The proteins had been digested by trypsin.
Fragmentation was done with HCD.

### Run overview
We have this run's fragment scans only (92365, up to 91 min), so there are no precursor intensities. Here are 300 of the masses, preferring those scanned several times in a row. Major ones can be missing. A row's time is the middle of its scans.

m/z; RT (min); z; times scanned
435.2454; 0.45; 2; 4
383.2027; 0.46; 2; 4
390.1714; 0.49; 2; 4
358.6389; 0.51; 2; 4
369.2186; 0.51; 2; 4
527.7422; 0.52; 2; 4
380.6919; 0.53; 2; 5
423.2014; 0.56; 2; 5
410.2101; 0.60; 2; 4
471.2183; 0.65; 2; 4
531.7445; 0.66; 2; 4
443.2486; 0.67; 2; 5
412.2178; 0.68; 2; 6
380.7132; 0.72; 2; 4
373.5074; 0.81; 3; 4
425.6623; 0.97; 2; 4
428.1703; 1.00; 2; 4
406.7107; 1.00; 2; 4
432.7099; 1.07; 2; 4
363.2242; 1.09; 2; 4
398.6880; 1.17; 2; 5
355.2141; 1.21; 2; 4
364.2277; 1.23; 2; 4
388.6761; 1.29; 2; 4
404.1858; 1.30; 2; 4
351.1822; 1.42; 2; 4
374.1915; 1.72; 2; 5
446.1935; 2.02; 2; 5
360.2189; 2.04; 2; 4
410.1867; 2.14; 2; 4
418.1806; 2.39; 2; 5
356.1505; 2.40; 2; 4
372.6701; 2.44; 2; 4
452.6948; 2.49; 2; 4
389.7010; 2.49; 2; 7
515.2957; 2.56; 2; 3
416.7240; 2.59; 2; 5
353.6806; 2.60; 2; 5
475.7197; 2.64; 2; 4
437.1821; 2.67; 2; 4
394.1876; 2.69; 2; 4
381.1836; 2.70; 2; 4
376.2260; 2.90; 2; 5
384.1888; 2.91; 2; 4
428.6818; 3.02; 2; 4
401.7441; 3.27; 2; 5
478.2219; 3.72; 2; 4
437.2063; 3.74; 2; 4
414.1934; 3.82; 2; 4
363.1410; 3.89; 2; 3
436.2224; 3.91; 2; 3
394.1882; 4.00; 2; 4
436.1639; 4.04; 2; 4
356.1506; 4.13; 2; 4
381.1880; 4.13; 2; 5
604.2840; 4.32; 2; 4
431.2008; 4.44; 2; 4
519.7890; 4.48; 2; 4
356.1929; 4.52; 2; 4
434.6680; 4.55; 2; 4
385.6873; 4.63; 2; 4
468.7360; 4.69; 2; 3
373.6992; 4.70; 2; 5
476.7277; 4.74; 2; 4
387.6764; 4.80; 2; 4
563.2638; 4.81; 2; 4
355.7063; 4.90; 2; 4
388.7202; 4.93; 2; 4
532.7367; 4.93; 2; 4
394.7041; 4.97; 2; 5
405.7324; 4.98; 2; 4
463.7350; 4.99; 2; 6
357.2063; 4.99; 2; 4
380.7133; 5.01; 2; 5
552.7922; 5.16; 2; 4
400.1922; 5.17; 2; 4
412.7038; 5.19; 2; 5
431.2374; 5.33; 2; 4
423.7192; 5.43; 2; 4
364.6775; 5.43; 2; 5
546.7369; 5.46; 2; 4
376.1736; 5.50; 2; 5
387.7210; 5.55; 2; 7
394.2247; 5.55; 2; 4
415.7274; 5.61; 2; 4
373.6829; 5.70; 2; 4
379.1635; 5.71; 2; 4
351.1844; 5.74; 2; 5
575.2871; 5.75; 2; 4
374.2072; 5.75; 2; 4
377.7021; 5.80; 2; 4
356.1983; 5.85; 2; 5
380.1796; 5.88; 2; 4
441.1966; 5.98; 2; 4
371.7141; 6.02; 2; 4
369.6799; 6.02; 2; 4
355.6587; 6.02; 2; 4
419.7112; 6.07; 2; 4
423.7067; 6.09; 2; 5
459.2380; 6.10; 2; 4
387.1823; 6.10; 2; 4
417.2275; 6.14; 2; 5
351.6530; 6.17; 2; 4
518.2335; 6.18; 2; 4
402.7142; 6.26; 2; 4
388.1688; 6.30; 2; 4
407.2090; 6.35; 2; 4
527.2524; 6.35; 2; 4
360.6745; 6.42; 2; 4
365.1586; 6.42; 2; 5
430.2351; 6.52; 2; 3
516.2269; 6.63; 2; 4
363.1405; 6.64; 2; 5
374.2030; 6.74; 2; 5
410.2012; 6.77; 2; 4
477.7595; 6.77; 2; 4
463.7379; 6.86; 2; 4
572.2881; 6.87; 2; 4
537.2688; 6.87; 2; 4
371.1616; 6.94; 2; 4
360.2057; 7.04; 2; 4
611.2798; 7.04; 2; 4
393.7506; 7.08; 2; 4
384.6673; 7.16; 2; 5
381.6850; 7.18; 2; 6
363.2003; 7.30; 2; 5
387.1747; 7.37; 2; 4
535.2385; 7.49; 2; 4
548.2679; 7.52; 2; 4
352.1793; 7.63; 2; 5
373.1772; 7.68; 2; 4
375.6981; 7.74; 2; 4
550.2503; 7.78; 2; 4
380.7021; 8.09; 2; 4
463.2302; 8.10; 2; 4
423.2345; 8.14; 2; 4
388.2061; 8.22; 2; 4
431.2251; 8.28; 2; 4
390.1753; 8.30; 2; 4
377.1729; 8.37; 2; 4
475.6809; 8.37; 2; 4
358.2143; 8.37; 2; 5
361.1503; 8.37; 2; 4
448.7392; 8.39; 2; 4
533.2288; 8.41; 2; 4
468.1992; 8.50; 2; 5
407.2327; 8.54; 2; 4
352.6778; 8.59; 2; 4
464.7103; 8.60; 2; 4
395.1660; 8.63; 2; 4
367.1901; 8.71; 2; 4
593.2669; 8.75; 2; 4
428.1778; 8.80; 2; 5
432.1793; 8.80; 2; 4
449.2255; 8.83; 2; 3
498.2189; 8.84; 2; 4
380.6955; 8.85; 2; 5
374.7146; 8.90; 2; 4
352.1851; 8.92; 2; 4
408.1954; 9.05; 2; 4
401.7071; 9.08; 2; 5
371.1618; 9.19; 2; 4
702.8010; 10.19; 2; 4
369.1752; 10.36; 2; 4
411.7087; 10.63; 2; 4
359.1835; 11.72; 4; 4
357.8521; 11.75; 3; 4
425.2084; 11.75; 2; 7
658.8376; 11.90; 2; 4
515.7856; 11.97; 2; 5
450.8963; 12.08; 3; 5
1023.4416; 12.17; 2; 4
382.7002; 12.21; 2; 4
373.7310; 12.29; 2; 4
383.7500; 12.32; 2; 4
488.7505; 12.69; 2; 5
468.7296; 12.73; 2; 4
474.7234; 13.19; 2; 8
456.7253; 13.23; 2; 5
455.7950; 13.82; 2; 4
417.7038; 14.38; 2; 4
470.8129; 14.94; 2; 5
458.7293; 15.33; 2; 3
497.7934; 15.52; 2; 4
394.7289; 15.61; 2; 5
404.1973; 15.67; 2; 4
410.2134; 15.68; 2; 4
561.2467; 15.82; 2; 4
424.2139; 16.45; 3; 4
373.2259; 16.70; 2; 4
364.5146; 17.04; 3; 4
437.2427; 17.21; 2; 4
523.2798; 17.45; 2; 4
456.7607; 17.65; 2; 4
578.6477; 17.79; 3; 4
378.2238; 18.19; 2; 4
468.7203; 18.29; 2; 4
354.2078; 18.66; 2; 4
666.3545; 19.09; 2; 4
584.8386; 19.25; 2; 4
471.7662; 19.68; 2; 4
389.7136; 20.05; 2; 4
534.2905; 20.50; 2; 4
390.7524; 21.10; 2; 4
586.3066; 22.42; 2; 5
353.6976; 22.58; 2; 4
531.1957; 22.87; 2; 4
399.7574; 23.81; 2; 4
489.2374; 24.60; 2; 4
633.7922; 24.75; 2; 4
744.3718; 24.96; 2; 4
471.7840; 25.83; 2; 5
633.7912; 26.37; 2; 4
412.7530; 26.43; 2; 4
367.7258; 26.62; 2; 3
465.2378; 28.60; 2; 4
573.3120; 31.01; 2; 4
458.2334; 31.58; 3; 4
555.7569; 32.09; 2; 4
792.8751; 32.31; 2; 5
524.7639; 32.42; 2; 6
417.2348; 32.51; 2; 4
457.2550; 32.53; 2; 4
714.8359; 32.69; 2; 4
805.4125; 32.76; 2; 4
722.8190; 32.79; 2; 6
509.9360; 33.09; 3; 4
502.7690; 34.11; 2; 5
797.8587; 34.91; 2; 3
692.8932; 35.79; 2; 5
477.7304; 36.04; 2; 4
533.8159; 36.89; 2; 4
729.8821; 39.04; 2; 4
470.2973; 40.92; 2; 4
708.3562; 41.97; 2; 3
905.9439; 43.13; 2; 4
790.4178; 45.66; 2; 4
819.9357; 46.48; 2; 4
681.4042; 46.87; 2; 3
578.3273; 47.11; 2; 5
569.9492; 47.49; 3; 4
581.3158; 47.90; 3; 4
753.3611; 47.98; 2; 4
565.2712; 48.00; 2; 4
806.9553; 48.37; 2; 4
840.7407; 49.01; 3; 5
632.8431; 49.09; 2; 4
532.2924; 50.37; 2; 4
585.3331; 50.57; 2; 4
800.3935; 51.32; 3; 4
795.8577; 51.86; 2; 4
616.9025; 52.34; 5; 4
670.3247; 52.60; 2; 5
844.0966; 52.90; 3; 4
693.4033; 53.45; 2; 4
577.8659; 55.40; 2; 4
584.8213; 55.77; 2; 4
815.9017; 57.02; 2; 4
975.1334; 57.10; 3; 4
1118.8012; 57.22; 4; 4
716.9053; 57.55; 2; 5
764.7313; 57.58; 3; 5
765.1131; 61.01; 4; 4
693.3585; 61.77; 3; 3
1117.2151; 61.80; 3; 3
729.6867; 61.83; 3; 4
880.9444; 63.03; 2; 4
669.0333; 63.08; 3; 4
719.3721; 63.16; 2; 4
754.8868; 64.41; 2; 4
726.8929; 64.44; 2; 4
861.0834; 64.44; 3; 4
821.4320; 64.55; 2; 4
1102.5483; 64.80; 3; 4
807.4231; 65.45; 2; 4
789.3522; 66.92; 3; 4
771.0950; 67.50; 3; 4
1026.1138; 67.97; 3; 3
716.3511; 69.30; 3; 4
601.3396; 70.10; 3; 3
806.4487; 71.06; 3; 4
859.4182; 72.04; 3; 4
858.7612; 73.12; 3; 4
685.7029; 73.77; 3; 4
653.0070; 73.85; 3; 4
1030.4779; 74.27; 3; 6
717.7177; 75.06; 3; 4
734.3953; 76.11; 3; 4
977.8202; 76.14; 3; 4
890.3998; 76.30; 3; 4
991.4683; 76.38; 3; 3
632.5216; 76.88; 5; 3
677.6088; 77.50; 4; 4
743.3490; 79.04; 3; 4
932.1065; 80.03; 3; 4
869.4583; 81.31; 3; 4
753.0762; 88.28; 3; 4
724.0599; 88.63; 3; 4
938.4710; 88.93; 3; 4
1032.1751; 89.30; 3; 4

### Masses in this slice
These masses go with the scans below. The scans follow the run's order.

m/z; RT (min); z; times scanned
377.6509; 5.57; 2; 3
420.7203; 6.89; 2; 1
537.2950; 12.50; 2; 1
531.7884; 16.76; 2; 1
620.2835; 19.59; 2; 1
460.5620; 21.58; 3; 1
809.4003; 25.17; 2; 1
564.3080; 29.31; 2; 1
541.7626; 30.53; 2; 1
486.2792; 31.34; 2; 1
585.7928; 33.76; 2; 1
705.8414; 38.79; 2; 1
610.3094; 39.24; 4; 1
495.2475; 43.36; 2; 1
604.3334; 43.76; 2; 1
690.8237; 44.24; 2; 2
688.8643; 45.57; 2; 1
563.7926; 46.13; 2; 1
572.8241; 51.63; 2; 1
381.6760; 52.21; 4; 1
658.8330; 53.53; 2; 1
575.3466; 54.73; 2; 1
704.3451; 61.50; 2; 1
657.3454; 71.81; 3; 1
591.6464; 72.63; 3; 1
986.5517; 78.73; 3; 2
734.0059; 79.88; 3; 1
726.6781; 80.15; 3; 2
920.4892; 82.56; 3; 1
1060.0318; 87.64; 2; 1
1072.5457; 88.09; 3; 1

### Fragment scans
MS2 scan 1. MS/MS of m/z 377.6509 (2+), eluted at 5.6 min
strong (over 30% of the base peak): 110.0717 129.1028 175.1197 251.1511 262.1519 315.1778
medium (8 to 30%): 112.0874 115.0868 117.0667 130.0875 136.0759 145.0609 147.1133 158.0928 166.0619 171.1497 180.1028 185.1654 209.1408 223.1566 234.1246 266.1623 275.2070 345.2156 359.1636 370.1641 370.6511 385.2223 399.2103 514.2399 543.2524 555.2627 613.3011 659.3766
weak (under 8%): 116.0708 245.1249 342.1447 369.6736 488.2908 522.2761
Peak labels: none made
Best hit: none found

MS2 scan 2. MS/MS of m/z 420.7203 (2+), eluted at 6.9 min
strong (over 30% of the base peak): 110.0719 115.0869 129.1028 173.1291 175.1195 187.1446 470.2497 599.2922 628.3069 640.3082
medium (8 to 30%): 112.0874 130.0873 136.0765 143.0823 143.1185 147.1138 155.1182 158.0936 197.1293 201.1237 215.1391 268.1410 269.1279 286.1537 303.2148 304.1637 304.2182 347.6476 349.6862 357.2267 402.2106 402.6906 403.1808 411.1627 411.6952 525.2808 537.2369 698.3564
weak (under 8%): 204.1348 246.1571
Peak labels: y1 (175.1195), y2 (246.1571), y4 (470.2497), y5 (599.2922), y6 (698.3564), y6 2+ (349.6862), b2 (143.0823), y1-NH3 (158.0936), a2 (115.0869), Imm-H (110.0719), Imm-R-NH3 (112.0874)
Best hit: AAVESHAR
Probability: 0.99

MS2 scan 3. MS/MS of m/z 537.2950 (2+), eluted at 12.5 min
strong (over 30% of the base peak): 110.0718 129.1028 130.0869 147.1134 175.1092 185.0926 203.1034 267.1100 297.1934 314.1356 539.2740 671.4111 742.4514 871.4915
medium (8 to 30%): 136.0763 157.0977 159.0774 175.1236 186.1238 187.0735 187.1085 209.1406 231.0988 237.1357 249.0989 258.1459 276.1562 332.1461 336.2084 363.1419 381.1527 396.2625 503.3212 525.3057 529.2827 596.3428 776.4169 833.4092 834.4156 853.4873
Peak labels: y1 (147.1134), y2 (276.1562), y4 (503.3212), y6 (671.4111), y6 2+ (336.2084), y7 (742.4514), y8 (871.4915), b2 (203.1034), b3 (332.1461), y1-H2O (129.1028), y1-NH3 (130.0869), y2-H2O (258.1459), y8-H2O (853.4873), b2-H2O (185.0926), b3-H2O (314.1356), a2 (175.1092), internal TE (231.0988), internal PAK (297.1934), internal PAKV (396.2625), internal PAKVE (525.3057)
Best hit: TTEAPAKVEK
Probability: 0.99

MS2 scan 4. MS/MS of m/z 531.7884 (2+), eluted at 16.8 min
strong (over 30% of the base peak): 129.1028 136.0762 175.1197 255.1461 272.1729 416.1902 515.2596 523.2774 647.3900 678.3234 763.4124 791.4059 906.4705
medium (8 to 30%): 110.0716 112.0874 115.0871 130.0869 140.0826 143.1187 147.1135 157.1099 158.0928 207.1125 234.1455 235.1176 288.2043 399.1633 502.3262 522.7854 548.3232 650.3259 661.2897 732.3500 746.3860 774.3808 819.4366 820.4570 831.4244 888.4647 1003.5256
Peak labels: y1 (175.1197), y2 (272.1729), y4 (548.3232), y5 (647.3900), y7 (819.4366), y8 (906.4705), b4 (416.1902), b5 (515.2596), b6 (678.3234), b7 (791.4059), b8 (888.4647), y1-H2O (157.1099), y1-NH3 (158.0928), y2-NH3 (255.1461), b4-NH3 (399.1633), b7-NH3 (774.3808), a6 (650.3259), a7 (763.4124), p-H2O 2+ (522.7854), p-NH3 2+ (523.2774), Imm-R-NH3 (112.0874), Imm-Y (136.0762)
Best hit: RSGDVYIPR
Probability: 0.99

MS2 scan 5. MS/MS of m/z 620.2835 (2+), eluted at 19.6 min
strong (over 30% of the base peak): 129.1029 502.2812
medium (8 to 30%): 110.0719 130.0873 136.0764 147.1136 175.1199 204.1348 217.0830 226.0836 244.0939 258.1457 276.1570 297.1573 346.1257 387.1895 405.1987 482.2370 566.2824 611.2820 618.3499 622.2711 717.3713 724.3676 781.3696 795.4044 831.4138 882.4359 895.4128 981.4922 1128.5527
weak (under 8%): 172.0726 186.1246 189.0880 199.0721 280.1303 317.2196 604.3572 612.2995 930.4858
Peak labels: y1 (175.1199), y4 (482.2370), y5 (611.2820), y6 (724.3676), y7 (795.4044), y8 (882.4359), b2 (172.0726), Imm-Y (136.0764)
Best hit: GNGESALEYGSR
Probability: 0.99

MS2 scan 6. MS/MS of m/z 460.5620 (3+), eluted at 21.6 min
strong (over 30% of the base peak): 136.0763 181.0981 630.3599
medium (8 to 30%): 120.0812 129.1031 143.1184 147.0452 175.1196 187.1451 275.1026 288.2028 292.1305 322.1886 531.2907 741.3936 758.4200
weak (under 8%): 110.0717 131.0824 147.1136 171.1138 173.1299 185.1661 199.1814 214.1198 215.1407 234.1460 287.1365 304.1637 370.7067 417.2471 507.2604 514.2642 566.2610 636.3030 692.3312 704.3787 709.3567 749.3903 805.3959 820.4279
Peak labels: y1 (175.1196), y2 (322.1886), y4 (566.2610), Imm-H (110.0717), Imm-F (120.0812)
Best hit: KHNFSSIEDFR
Probability: 0.70

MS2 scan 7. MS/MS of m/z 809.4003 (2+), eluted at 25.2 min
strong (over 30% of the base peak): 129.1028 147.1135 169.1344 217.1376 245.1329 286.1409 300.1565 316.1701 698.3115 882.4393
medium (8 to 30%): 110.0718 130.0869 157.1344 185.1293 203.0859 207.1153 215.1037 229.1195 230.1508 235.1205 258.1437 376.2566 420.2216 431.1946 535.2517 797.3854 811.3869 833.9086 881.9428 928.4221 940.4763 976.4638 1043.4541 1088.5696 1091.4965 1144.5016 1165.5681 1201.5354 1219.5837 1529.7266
Peak labels: y1 (147.1135), y8 (976.4638), y9 (1091.4965), y10 (1219.5837), b2 (215.1037), b3 (286.1409), y1-H2O (129.1028), y1-NH3 (130.0869), a3 (258.1437), internal DAI (300.1565)
Best hit: VDAIKDTLENDEQK
Probability: 0.90

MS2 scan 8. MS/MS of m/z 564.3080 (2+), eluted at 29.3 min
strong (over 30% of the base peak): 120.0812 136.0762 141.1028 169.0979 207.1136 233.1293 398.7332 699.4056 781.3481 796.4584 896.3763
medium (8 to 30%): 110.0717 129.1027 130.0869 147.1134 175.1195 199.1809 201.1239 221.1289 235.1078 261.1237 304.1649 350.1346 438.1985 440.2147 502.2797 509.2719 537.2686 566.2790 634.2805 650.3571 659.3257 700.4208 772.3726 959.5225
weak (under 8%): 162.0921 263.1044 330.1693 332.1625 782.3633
Peak labels: y1 (147.1134), y6 (699.4056), y7 (796.4584), y7 2+ (398.7332), y8 (959.5225), b2 (169.0979), b3 (332.1625), y1-H2O (129.1027), y1-NH3 (130.0869), a2 (141.1028), a3 (304.1649), internal PY-CO (233.1293), internal PY (261.1237), internal PPDQ (438.1985), internal PDQV (440.2147), internal PPDQV (537.2686), internal PPDQVI (650.3571), Imm-Y (136.0762)
Best hit: APYPPDQVIK
Probability: 0.90

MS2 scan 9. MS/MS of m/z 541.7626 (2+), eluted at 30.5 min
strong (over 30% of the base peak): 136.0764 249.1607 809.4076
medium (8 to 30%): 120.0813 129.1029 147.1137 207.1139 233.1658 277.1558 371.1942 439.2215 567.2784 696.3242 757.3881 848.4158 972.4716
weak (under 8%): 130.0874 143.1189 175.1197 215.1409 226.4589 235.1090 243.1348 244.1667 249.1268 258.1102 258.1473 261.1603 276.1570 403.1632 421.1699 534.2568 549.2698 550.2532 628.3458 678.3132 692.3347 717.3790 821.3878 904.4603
Peak labels: y1 (147.1137), y2 (244.1667), y7 (717.3790), y8 (848.4158), b2 (235.1090), y1-H2O (129.1029), y1-NH3 (130.0874), a2 (207.1139), Imm-Y (136.0764)
Best hit: AYMDALSSPK
Probability: 0.90

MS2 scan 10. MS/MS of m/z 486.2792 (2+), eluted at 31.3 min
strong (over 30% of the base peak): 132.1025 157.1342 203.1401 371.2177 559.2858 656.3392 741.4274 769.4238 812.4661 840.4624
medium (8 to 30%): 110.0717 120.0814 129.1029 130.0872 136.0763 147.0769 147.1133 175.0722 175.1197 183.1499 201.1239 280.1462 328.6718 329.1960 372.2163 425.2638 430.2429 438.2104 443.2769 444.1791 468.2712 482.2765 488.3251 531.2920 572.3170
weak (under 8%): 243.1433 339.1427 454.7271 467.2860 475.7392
Peak labels: y1 (132.1025), y2 (203.1401), b2 (175.0722), b4 (430.2429), b5 (559.2858), b5 2+ (280.1462), b6 (656.3392), b6 2+ (328.6718), b7 (769.4238), b8 (840.4624), a2 (147.0769), a5 (531.2920), a7 (741.4274), a8 (812.4661), internal VREP (482.2765)
Best hit: SSVREPIAI
Probability: 0.99

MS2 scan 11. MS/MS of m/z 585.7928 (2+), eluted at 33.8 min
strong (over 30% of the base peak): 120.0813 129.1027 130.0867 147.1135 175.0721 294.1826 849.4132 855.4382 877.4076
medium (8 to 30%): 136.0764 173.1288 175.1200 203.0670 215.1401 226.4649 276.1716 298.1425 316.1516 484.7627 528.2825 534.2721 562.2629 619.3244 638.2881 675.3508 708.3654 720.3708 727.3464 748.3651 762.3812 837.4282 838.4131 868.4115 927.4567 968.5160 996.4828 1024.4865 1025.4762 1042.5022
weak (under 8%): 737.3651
Peak labels: y1 (147.1135), y2 (294.1826), y5 (708.3654), y6 (855.4382), y7 (968.5160), y7 2+ (484.7627), y8 2+ (528.2825), b2 (203.0670), b3 (316.1516), b5 (619.3244), b6 (748.3651), b7 (877.4076), b8 (1024.4865), y1-H2O (129.1027), y1-NH3 (130.0867), y2-H2O (276.1716), y6-H2O (837.4282), y6-NH3 (838.4131), b3-H2O (298.1425), a2 (175.0721), a6 (720.3708), a7 (849.4132), a8 (996.4828), internal FREE (562.2629), Imm-F (120.0813)
Best hit: DSIFREEFK
Probability: 0.99

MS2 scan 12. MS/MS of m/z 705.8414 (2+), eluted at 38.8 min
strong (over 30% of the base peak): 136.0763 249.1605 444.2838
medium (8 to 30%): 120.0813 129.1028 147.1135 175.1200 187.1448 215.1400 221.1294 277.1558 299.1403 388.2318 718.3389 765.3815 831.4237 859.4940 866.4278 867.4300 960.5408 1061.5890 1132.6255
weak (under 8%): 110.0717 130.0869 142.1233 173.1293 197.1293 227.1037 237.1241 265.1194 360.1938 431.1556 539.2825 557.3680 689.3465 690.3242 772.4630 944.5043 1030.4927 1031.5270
Peak labels: y1 (175.1200), y6 (718.3389), y7 (831.4237), y8 (944.5043), y9 (1031.5270), Imm-Y (136.0763)
Best hit: ESYSILSTPEER
Probability: 0.90

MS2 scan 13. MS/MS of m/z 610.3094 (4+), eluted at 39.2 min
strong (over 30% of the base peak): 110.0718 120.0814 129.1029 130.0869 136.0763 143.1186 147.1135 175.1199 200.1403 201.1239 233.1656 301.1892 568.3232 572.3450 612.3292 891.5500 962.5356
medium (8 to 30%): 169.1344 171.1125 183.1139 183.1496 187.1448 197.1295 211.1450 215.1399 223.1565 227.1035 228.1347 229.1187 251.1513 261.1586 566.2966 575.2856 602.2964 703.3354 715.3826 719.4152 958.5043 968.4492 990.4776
Peak labels: none made
Best hit: no confident match

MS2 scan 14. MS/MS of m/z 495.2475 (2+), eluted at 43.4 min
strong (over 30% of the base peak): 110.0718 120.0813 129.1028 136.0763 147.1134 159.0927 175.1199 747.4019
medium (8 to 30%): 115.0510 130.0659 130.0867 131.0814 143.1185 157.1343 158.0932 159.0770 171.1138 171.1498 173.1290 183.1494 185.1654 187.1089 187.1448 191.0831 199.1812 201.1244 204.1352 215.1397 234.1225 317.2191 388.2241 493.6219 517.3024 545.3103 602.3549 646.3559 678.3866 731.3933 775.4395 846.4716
Peak labels: none made
Best hit: no peptide assigned

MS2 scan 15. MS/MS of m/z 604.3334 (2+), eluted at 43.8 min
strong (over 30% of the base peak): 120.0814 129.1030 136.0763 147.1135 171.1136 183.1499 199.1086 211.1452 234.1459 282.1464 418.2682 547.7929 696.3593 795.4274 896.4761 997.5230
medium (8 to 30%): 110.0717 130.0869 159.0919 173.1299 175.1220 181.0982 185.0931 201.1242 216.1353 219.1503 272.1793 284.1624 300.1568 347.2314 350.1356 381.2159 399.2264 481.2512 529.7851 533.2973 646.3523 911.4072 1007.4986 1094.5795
Peak labels: y1 (147.1135), y2 (234.1459), y3 (347.2314), y4 (418.2682), y5 (533.2973), y6 (696.3593), y7 (795.4274), y8 (896.4761), y9 (997.5230), y10 (1094.5795), y10 2+ (547.7929), b2 (211.1452), y1-H2O (129.1030), y1-NH3 (130.0869), y2-H2O (216.1353), a2 (183.1499), internal PT-CO (171.1136), internal TV-CO (173.1299), internal PT-H2O (181.0982), internal PT (199.1086), internal TV (201.1242), internal PTT-H2O (282.1464), internal PTT (300.1568), internal YDA (350.1356), internal PTTV (399.2264), Imm-Y (136.0763)
Best hit: LPTTVYDALSK
Probability: 0.99

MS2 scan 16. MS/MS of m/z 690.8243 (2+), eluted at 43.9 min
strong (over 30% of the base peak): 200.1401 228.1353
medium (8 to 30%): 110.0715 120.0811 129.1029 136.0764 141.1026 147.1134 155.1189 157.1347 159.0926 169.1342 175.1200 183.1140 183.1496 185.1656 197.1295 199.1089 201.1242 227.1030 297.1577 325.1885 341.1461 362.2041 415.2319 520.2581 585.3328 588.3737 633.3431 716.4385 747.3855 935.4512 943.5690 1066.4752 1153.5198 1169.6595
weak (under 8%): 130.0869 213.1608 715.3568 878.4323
Peak labels: y1 (147.1134), y5 (520.2581), y6 (633.3431), y7 (747.3855), y8 (878.4323), y9 (935.4512), y11 (1153.5198), b2 (228.1353), y1-H2O (129.1029), y1-NH3 (130.0869), y2-NH3 (201.1242), b3-H2O (297.1577), a2 (200.1401)
Best hit: NLSMGMNLGNMAK
Probability: 0.50
Alternatives: NISMGMNLGNMAK 0.50

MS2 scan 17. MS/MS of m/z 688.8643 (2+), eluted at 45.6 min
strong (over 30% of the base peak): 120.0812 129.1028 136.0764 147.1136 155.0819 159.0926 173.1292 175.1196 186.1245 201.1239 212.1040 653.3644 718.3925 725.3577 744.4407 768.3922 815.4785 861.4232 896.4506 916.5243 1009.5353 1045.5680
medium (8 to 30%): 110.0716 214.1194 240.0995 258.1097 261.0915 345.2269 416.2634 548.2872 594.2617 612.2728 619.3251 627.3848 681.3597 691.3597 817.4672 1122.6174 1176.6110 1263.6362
Peak labels: y1 (175.1196), y3 (345.2269), y4 (416.2634), y7 (744.4407), y8 (815.4785), y9 (916.5243), y10 (1045.5680), y11 (1176.6110), y12 (1263.6362), b2 (201.1239), a2 (173.1292)
Best hit: LSMETASQIAGIR
Probability: 0.99

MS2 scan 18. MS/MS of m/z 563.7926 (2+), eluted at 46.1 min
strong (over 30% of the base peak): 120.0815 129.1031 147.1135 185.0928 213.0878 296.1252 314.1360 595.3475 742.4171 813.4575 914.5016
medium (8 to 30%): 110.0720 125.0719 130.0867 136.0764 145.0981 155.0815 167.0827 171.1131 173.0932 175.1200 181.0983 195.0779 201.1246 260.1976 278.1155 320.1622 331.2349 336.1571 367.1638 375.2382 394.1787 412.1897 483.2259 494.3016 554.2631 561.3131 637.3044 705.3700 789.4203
Peak labels: y1 (147.1135), y2 (260.1976), y3 (331.2349), y4 (494.3016), y5 (595.3475), y6 (742.4171), y7 (813.4575), y8 (914.5016), b2 (213.0878), b3 (314.1360), y1-H2O (129.1031), y1-NH3 (130.0867), b2-H2O (195.0779), b3-H2O (296.1252), b4-H2O (367.1638), a2 (185.0928), internal TA-CO (145.0981), internal TA-H2O (155.0815), internal TA (173.0932), internal TAF (320.1622), internal TYA (336.1571), internal FTY-H2O (394.1787), internal FTY (412.1897), internal AFTY (483.2259), Imm-F (120.0815), Imm-Y (136.0764)
Best hit: DPTAFTYAIK
Probability: 0.99

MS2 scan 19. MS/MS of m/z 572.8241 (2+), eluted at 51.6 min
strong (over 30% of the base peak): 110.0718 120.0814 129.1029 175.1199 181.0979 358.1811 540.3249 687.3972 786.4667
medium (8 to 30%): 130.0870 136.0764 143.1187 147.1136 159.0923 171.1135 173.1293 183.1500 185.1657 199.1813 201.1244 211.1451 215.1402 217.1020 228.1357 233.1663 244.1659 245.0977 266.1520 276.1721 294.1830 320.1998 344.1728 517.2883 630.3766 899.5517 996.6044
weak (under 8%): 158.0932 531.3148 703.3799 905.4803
Peak labels: y1 (175.1199), y4 (517.2883), y5 (630.3766), y6 (687.3972), y7 (786.4667), y8 (899.5517), y9 (996.6044), b2 (245.0977), b3 (358.1811), y1-NH3 (158.0932), y2-NH3 (344.1728), b2-CH4SO (181.0979), b3-CH4SO (294.1830), a2 (217.1020), p-CH4SO 2+ (540.3249), internal GL-CO (143.1187), internal GL (171.1135), internal PI-CO (183.1500), internal PI (211.1451), internal GLG (228.1357), Imm-W (159.0923)
Best hit: M[Oxidation]PIVGLGVWR at M+1
Probability: 0.99

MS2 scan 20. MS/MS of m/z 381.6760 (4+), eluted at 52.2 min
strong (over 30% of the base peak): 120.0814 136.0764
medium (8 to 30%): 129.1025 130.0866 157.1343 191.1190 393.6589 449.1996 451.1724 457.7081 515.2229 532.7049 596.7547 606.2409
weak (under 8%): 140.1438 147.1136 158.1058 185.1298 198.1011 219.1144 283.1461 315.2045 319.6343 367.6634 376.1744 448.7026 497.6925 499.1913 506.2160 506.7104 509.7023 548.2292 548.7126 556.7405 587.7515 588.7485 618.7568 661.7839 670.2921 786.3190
Peak labels: none made
Best hit: no confident match

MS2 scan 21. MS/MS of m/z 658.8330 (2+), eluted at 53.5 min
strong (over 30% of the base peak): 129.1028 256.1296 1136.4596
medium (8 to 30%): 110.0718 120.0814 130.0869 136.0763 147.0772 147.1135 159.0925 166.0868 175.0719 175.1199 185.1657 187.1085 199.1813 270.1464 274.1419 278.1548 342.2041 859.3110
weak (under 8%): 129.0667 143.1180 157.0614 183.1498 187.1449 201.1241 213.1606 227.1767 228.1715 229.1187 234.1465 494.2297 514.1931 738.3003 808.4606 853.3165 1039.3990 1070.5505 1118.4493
Peak labels: y1 (147.1135), y2 (234.1465), y8 (808.4606), y10 (1070.5505), y1-H2O (129.1028), y1-NH3 (130.0869), Imm-F (120.0814)
Best hit: VM[Oxidation]DFGSVFLASK
Probability: 0.90

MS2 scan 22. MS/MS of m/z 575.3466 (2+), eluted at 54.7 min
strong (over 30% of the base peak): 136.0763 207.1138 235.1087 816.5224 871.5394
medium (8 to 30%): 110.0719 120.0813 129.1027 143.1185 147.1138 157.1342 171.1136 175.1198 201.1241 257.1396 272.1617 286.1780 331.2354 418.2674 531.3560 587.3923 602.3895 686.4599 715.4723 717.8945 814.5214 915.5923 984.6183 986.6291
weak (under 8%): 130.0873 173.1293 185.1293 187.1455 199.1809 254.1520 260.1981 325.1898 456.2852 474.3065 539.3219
Peak labels: y1 (147.1138), y2 (260.1981), y3 (331.2354), y4 (418.2674), y5 (531.3560), y6 (602.3895), y7 (715.4723), y8 (816.5224), y9 (915.5923), y10 (986.6291), b2 (235.1087), y1-H2O (129.1027), y1-NH3 (130.0873), a2 (207.1138), internal AV-CO (143.1185), internal LA-CO (157.1342), internal AV (171.1136), internal VT-CO (173.1293), internal LA (185.1293), internal VT (201.1241), internal AVT-H2O (254.1520), internal AVT (272.1617), internal TLA (286.1780), Imm-Y (136.0763)
Best hit: YAVTLALSALK
Probability: 0.99

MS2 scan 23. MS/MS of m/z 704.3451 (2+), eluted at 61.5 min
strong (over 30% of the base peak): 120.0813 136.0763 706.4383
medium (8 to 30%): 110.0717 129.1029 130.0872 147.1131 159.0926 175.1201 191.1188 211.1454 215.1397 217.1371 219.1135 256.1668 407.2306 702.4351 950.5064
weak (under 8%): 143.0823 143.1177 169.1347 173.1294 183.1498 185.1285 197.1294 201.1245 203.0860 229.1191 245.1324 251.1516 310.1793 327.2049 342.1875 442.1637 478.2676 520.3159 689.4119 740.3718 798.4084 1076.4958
Peak labels: y1 (147.1131), y2 (310.1793), y3 (407.2306), y4 (520.3159), y6 (798.4084), y8 (1076.4958), b2 (219.1135), y1-H2O (129.1029), y1-NH3 (130.0872), a2 (191.1188), internal DYY (442.1637), Imm-F (120.0813), Imm-Y (136.0763)
Best hit: AFLDYYDIPYK
Probability: 0.50
Alternatives: AFLDYYDLPYK 0.50

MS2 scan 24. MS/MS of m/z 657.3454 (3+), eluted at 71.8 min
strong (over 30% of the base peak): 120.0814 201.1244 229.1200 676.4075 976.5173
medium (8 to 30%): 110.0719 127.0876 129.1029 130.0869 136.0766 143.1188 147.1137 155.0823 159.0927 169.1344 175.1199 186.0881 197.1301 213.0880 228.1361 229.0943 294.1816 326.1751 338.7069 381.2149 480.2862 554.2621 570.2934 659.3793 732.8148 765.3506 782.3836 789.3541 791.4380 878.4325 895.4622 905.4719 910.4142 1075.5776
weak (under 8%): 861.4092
Peak labels: y1 (147.1137), y2 (294.1816), y3 (381.2149), y4 (480.2862), y6 (676.4075), y6 2+ (338.7069), y7 (791.4380), y8 (905.4719), y9 (976.5173), y10 (1075.5776), b2 (229.1200), b5 (570.2934), b7 (782.3836), b8 (895.4622), y1-H2O (129.1029), y1-NH3 (130.0869), y6-NH3 (659.3793), b7-NH3 (765.3506), b8-NH3 (878.4325), a2 (201.1244), internal PV-CO (169.1344), internal AN (186.0881), internal PV (197.1301), internal PD (213.0880), internal LN (228.1361), internal NN (229.0943), internal PDL (326.1751), Imm-F (120.0814)
Best hit: DLLNNPDLVANDPVVSFK
Probability: 0.99

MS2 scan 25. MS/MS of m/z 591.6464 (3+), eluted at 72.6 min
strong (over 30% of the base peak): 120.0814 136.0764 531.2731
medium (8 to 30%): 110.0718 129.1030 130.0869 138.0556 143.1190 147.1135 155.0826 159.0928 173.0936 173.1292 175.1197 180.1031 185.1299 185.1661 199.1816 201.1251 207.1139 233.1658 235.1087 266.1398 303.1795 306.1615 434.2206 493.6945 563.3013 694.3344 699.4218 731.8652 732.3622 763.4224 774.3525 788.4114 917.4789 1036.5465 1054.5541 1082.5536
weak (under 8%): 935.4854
Peak labels: none made
Best hit: no confident match

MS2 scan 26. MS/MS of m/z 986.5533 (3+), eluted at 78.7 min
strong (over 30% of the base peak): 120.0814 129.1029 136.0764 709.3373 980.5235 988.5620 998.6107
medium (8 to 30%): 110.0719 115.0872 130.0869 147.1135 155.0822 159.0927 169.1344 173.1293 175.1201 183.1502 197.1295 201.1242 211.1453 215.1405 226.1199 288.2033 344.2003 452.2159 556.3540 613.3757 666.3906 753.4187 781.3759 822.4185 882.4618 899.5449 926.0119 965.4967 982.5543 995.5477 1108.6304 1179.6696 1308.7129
Peak labels: y1 (147.1135), y6 (666.3906), y7 (753.4187), y8 (882.4618), y9 (995.5477), y10 (1108.6304), y11 (1179.6696), y12 (1308.7129), y18 2+ (980.5235), b2 2+ (129.1029), b5 (556.3540), b8 (899.5449), b9 (998.6107), y1-NH3 (130.0869), y4-NH3 2+ (215.1405), internal PV-CO (169.1344), internal TV-CO (173.1293), internal LP-CO (183.1502), internal PV (197.1295), internal TV (201.1242), internal LP (211.1453), internal PVF (344.2003), internal PPEQ (452.2159), Imm-F (120.0814), Imm-Y (136.0764)
Best hit: KKGELPVFVPPEQTVEALLESGYSLVK
Probability: 0.90

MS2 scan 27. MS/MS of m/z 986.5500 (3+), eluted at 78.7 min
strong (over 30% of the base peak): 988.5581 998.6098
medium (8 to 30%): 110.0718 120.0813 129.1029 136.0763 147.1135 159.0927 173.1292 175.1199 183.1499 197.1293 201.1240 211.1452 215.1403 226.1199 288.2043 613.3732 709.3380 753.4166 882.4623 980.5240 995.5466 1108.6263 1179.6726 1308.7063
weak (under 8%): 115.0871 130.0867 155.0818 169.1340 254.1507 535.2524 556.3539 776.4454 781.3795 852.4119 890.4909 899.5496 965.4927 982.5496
The same precursor as scan 26 and at about the same time. Shared peaks include that scan's y1, y7, y8, y9, y10, y11, y12 and y18 2+.
Peak labels: y1 (147.1135), y7 (753.4166), y8 (882.4623), y9 (995.5466), y10 (1108.6263), y11 (1179.6726), y12 (1308.7063), y18 2+ (980.5240), b2 2+ (129.1029), b5 (556.3539), b8 (899.5496), b9 (998.6098), y1-NH3 (130.0867), y4-NH3 2+ (215.1403), internal PV-CO (169.1340), internal TV-CO (173.1292), internal LP-CO (183.1499), internal PV (197.1293), internal TV (201.1240), internal LP (211.1452), Imm-F (120.0813), Imm-Y (136.0763)
Best hit: KKGELPVFVPPEQTVEALLESGYSLVK
Probability: 0.90

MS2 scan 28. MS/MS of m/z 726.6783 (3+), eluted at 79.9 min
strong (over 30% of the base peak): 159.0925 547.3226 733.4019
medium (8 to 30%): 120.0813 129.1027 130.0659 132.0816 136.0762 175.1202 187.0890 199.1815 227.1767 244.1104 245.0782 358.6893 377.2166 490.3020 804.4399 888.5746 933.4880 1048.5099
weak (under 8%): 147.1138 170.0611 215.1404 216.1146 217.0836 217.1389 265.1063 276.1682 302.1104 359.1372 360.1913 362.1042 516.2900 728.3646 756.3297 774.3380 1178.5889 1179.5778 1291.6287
Peak labels: y1 (175.1202), y2 (276.1682), y3 (377.2166), y4 (490.3020), y5 (547.3226), y6 (733.4019), y7 (804.4399), y8 (933.4880), y9 (1048.5099), b2 (227.1767), b7 (774.3380), y3-NH3 (360.1913), y6-NH3 2+ (358.6893), b7-H2O (756.3297), a2 (199.1815), internal IT (215.1404), internal GW-CO (216.1146), internal DE-CO (217.0836), internal GW (244.1104), internal DE (245.0782), internal GWD (359.1372), internal MDD (362.1042), Imm-W (159.0925)
Best hit: LLMDDEGLGWDEAWGITTR
Probability: 0.99

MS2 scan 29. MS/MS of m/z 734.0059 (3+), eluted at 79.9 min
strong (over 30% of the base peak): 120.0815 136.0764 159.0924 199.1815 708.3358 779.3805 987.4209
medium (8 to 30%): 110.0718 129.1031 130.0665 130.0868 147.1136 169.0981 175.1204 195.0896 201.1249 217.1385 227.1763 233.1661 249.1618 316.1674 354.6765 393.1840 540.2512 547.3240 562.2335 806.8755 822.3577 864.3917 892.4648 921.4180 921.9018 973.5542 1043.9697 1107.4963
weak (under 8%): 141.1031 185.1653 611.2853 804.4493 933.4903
Relative to scan 28, the neutral mass is about 21.98 Da heavier. Recurring here: scan 28's b2, y1, y5, y7 and y8.
Peak labels: y1 (175.1204), y5 (547.3240), y7 (804.4493), y8 (933.4903), y14 2+ (806.8755), y15 2+ (864.3917), y16 2+ (921.9018), y17 2+ (987.4209), y18 2+ (1043.9697), b2 (227.1763), a2 (199.1815), Imm-W (159.0924)
Best hit: LLMDDEGLGWDEAWGITTR and a sodium ion in place of a proton (+21.982 Da), position not fixed by the fragments
Probability: 0.90

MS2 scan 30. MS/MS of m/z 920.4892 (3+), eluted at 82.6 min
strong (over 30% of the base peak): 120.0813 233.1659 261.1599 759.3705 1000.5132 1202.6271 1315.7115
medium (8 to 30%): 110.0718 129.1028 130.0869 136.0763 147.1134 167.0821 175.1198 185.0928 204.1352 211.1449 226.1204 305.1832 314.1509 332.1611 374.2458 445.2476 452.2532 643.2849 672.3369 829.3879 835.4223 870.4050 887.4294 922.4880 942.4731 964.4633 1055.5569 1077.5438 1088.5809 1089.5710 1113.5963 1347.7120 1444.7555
Peak labels: y1 (147.1134), y2 (204.1352), y3 (305.1832), y4 (452.2532), y6 (672.3369), y7 (759.3705), y8 (887.4294), y9 (1000.5132), y10 (1113.5963), y12 (1347.7120), y13 (1444.7555), b2 (261.1599), b3 (374.2458), b9 (1088.5809), b10 (1202.6271), b11 (1315.7115), y1-H2O (129.1028), y1-NH3 (130.0869), y8-NH3 (870.4050), a2 (233.1659), internal PS-H2O (167.0821), internal PS (185.0928), internal LP (211.1449), internal PSF-H2O (314.1509), internal PSF (332.1611), internal LPSF (445.2476), Imm-H (110.0718), Imm-F (120.0813), Imm-Y (136.0763)
Best hit: FILISVHDYNLPSFLLQSGYFTGK
Probability: 0.99

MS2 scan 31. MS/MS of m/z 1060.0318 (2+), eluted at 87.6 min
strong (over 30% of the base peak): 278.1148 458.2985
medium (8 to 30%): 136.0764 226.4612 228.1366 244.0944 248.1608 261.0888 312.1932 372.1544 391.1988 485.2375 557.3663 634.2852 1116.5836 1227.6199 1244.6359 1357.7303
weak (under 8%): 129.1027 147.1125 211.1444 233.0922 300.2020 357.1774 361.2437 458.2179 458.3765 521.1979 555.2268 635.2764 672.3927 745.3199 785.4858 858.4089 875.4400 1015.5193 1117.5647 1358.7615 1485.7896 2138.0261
Peak labels: y1 (147.1125), y2 (248.1608), y3 (361.2437), y4 (458.2985), y5 (557.3663), y6 (672.3927), y7 (785.4858), y9 (1015.5193), y10 (1116.5836), y11 (1244.6359), y12 (1357.7303), y13 (1485.7896), b2 (278.1148), b3 (391.1988), b5 (634.2852), b7 (875.4400), y1-H2O (129.1027), y11-NH3 (1227.6199), b2-NH3 (261.0888), b6-NH3 (745.3199), b7-NH3 (858.4089), internal PL (211.1444), internal NI (228.1366), internal NE (244.0944), internal PLT (312.1932), internal INE (357.1774), internal NEQ (372.1544), internal INEQ (485.2375), Imm-Y (136.0764)
Best hit: YNINEQLQTDDIDVPLTK
Probability: 0.99

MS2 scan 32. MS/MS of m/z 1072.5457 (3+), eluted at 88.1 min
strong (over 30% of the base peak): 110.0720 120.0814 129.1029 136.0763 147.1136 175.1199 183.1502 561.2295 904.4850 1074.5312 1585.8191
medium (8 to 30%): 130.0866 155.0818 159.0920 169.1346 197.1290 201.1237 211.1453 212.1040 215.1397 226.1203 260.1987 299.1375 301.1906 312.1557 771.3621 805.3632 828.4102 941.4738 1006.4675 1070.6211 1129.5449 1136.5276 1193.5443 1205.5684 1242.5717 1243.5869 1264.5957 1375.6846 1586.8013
Peak labels: y1 (147.1136), y2 (260.1987), y8 (904.4850), y11 (1205.5684), y13 (1375.6846), y15 (1585.8191), b2 (211.1453), y1-H2O (129.1029), y1-NH3 (130.0866), a2 (183.1502), internal PGG (212.1040), Imm-F (120.0814), Imm-Y (136.0763)
Best hit: PLGEGLDKIYPGGAFDPLGLADDPEAFAELK
Probability: 0.60

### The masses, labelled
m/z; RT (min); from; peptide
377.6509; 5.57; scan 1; no label
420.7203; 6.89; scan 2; AAVESHAR
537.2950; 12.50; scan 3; TTEAPAKVEK
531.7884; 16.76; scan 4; RSGDVYIPR
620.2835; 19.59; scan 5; GNGESALEYGSR
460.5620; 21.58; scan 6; KHNFSSIEDFR (uncertain)
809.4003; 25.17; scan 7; VDAIKDTLENDEQK
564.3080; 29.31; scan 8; APYPPDQVIK
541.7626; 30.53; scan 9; AYMDALSSPK
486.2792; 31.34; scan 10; SSVREPIAI
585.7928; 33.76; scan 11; DSIFREEFK
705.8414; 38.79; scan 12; ESYSILSTPEER
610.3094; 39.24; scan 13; no label
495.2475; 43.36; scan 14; no label
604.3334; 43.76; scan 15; LPTTVYDALSK
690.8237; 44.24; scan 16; NLSMGMNLGNMAK (I or L uncertain)
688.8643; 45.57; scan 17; LSMETASQIAGIR
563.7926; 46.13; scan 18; DPTAFTYAIK
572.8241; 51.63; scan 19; M[Oxidation]PIVGLGVWR at M+1
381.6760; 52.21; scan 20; no label
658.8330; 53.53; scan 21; VM[Oxidation]DFGSVFLASK
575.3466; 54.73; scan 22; YAVTLALSALK
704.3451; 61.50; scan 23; AFLDYYDIPYK (I or L uncertain)
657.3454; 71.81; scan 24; DLLNNPDLVANDPVVSFK
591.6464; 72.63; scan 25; no label
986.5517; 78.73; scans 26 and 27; KKGELPVFVPPEQTVEALLESGYSLVK
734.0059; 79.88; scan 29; LLMDDEGLGWDEAWGITTR + a sodium ion in place of a proton (+21.982 Da) (site open)
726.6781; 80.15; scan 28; LLMDDEGLGWDEAWGITTR
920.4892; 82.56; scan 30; FILISVHDYNLPSFLLQSGYFTGK
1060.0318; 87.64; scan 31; YNINEQLQTDDIDVPLTK
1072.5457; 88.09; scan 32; PLGEGLDKIYPGGAFDPLGLADDPEAFAELK (uncertain)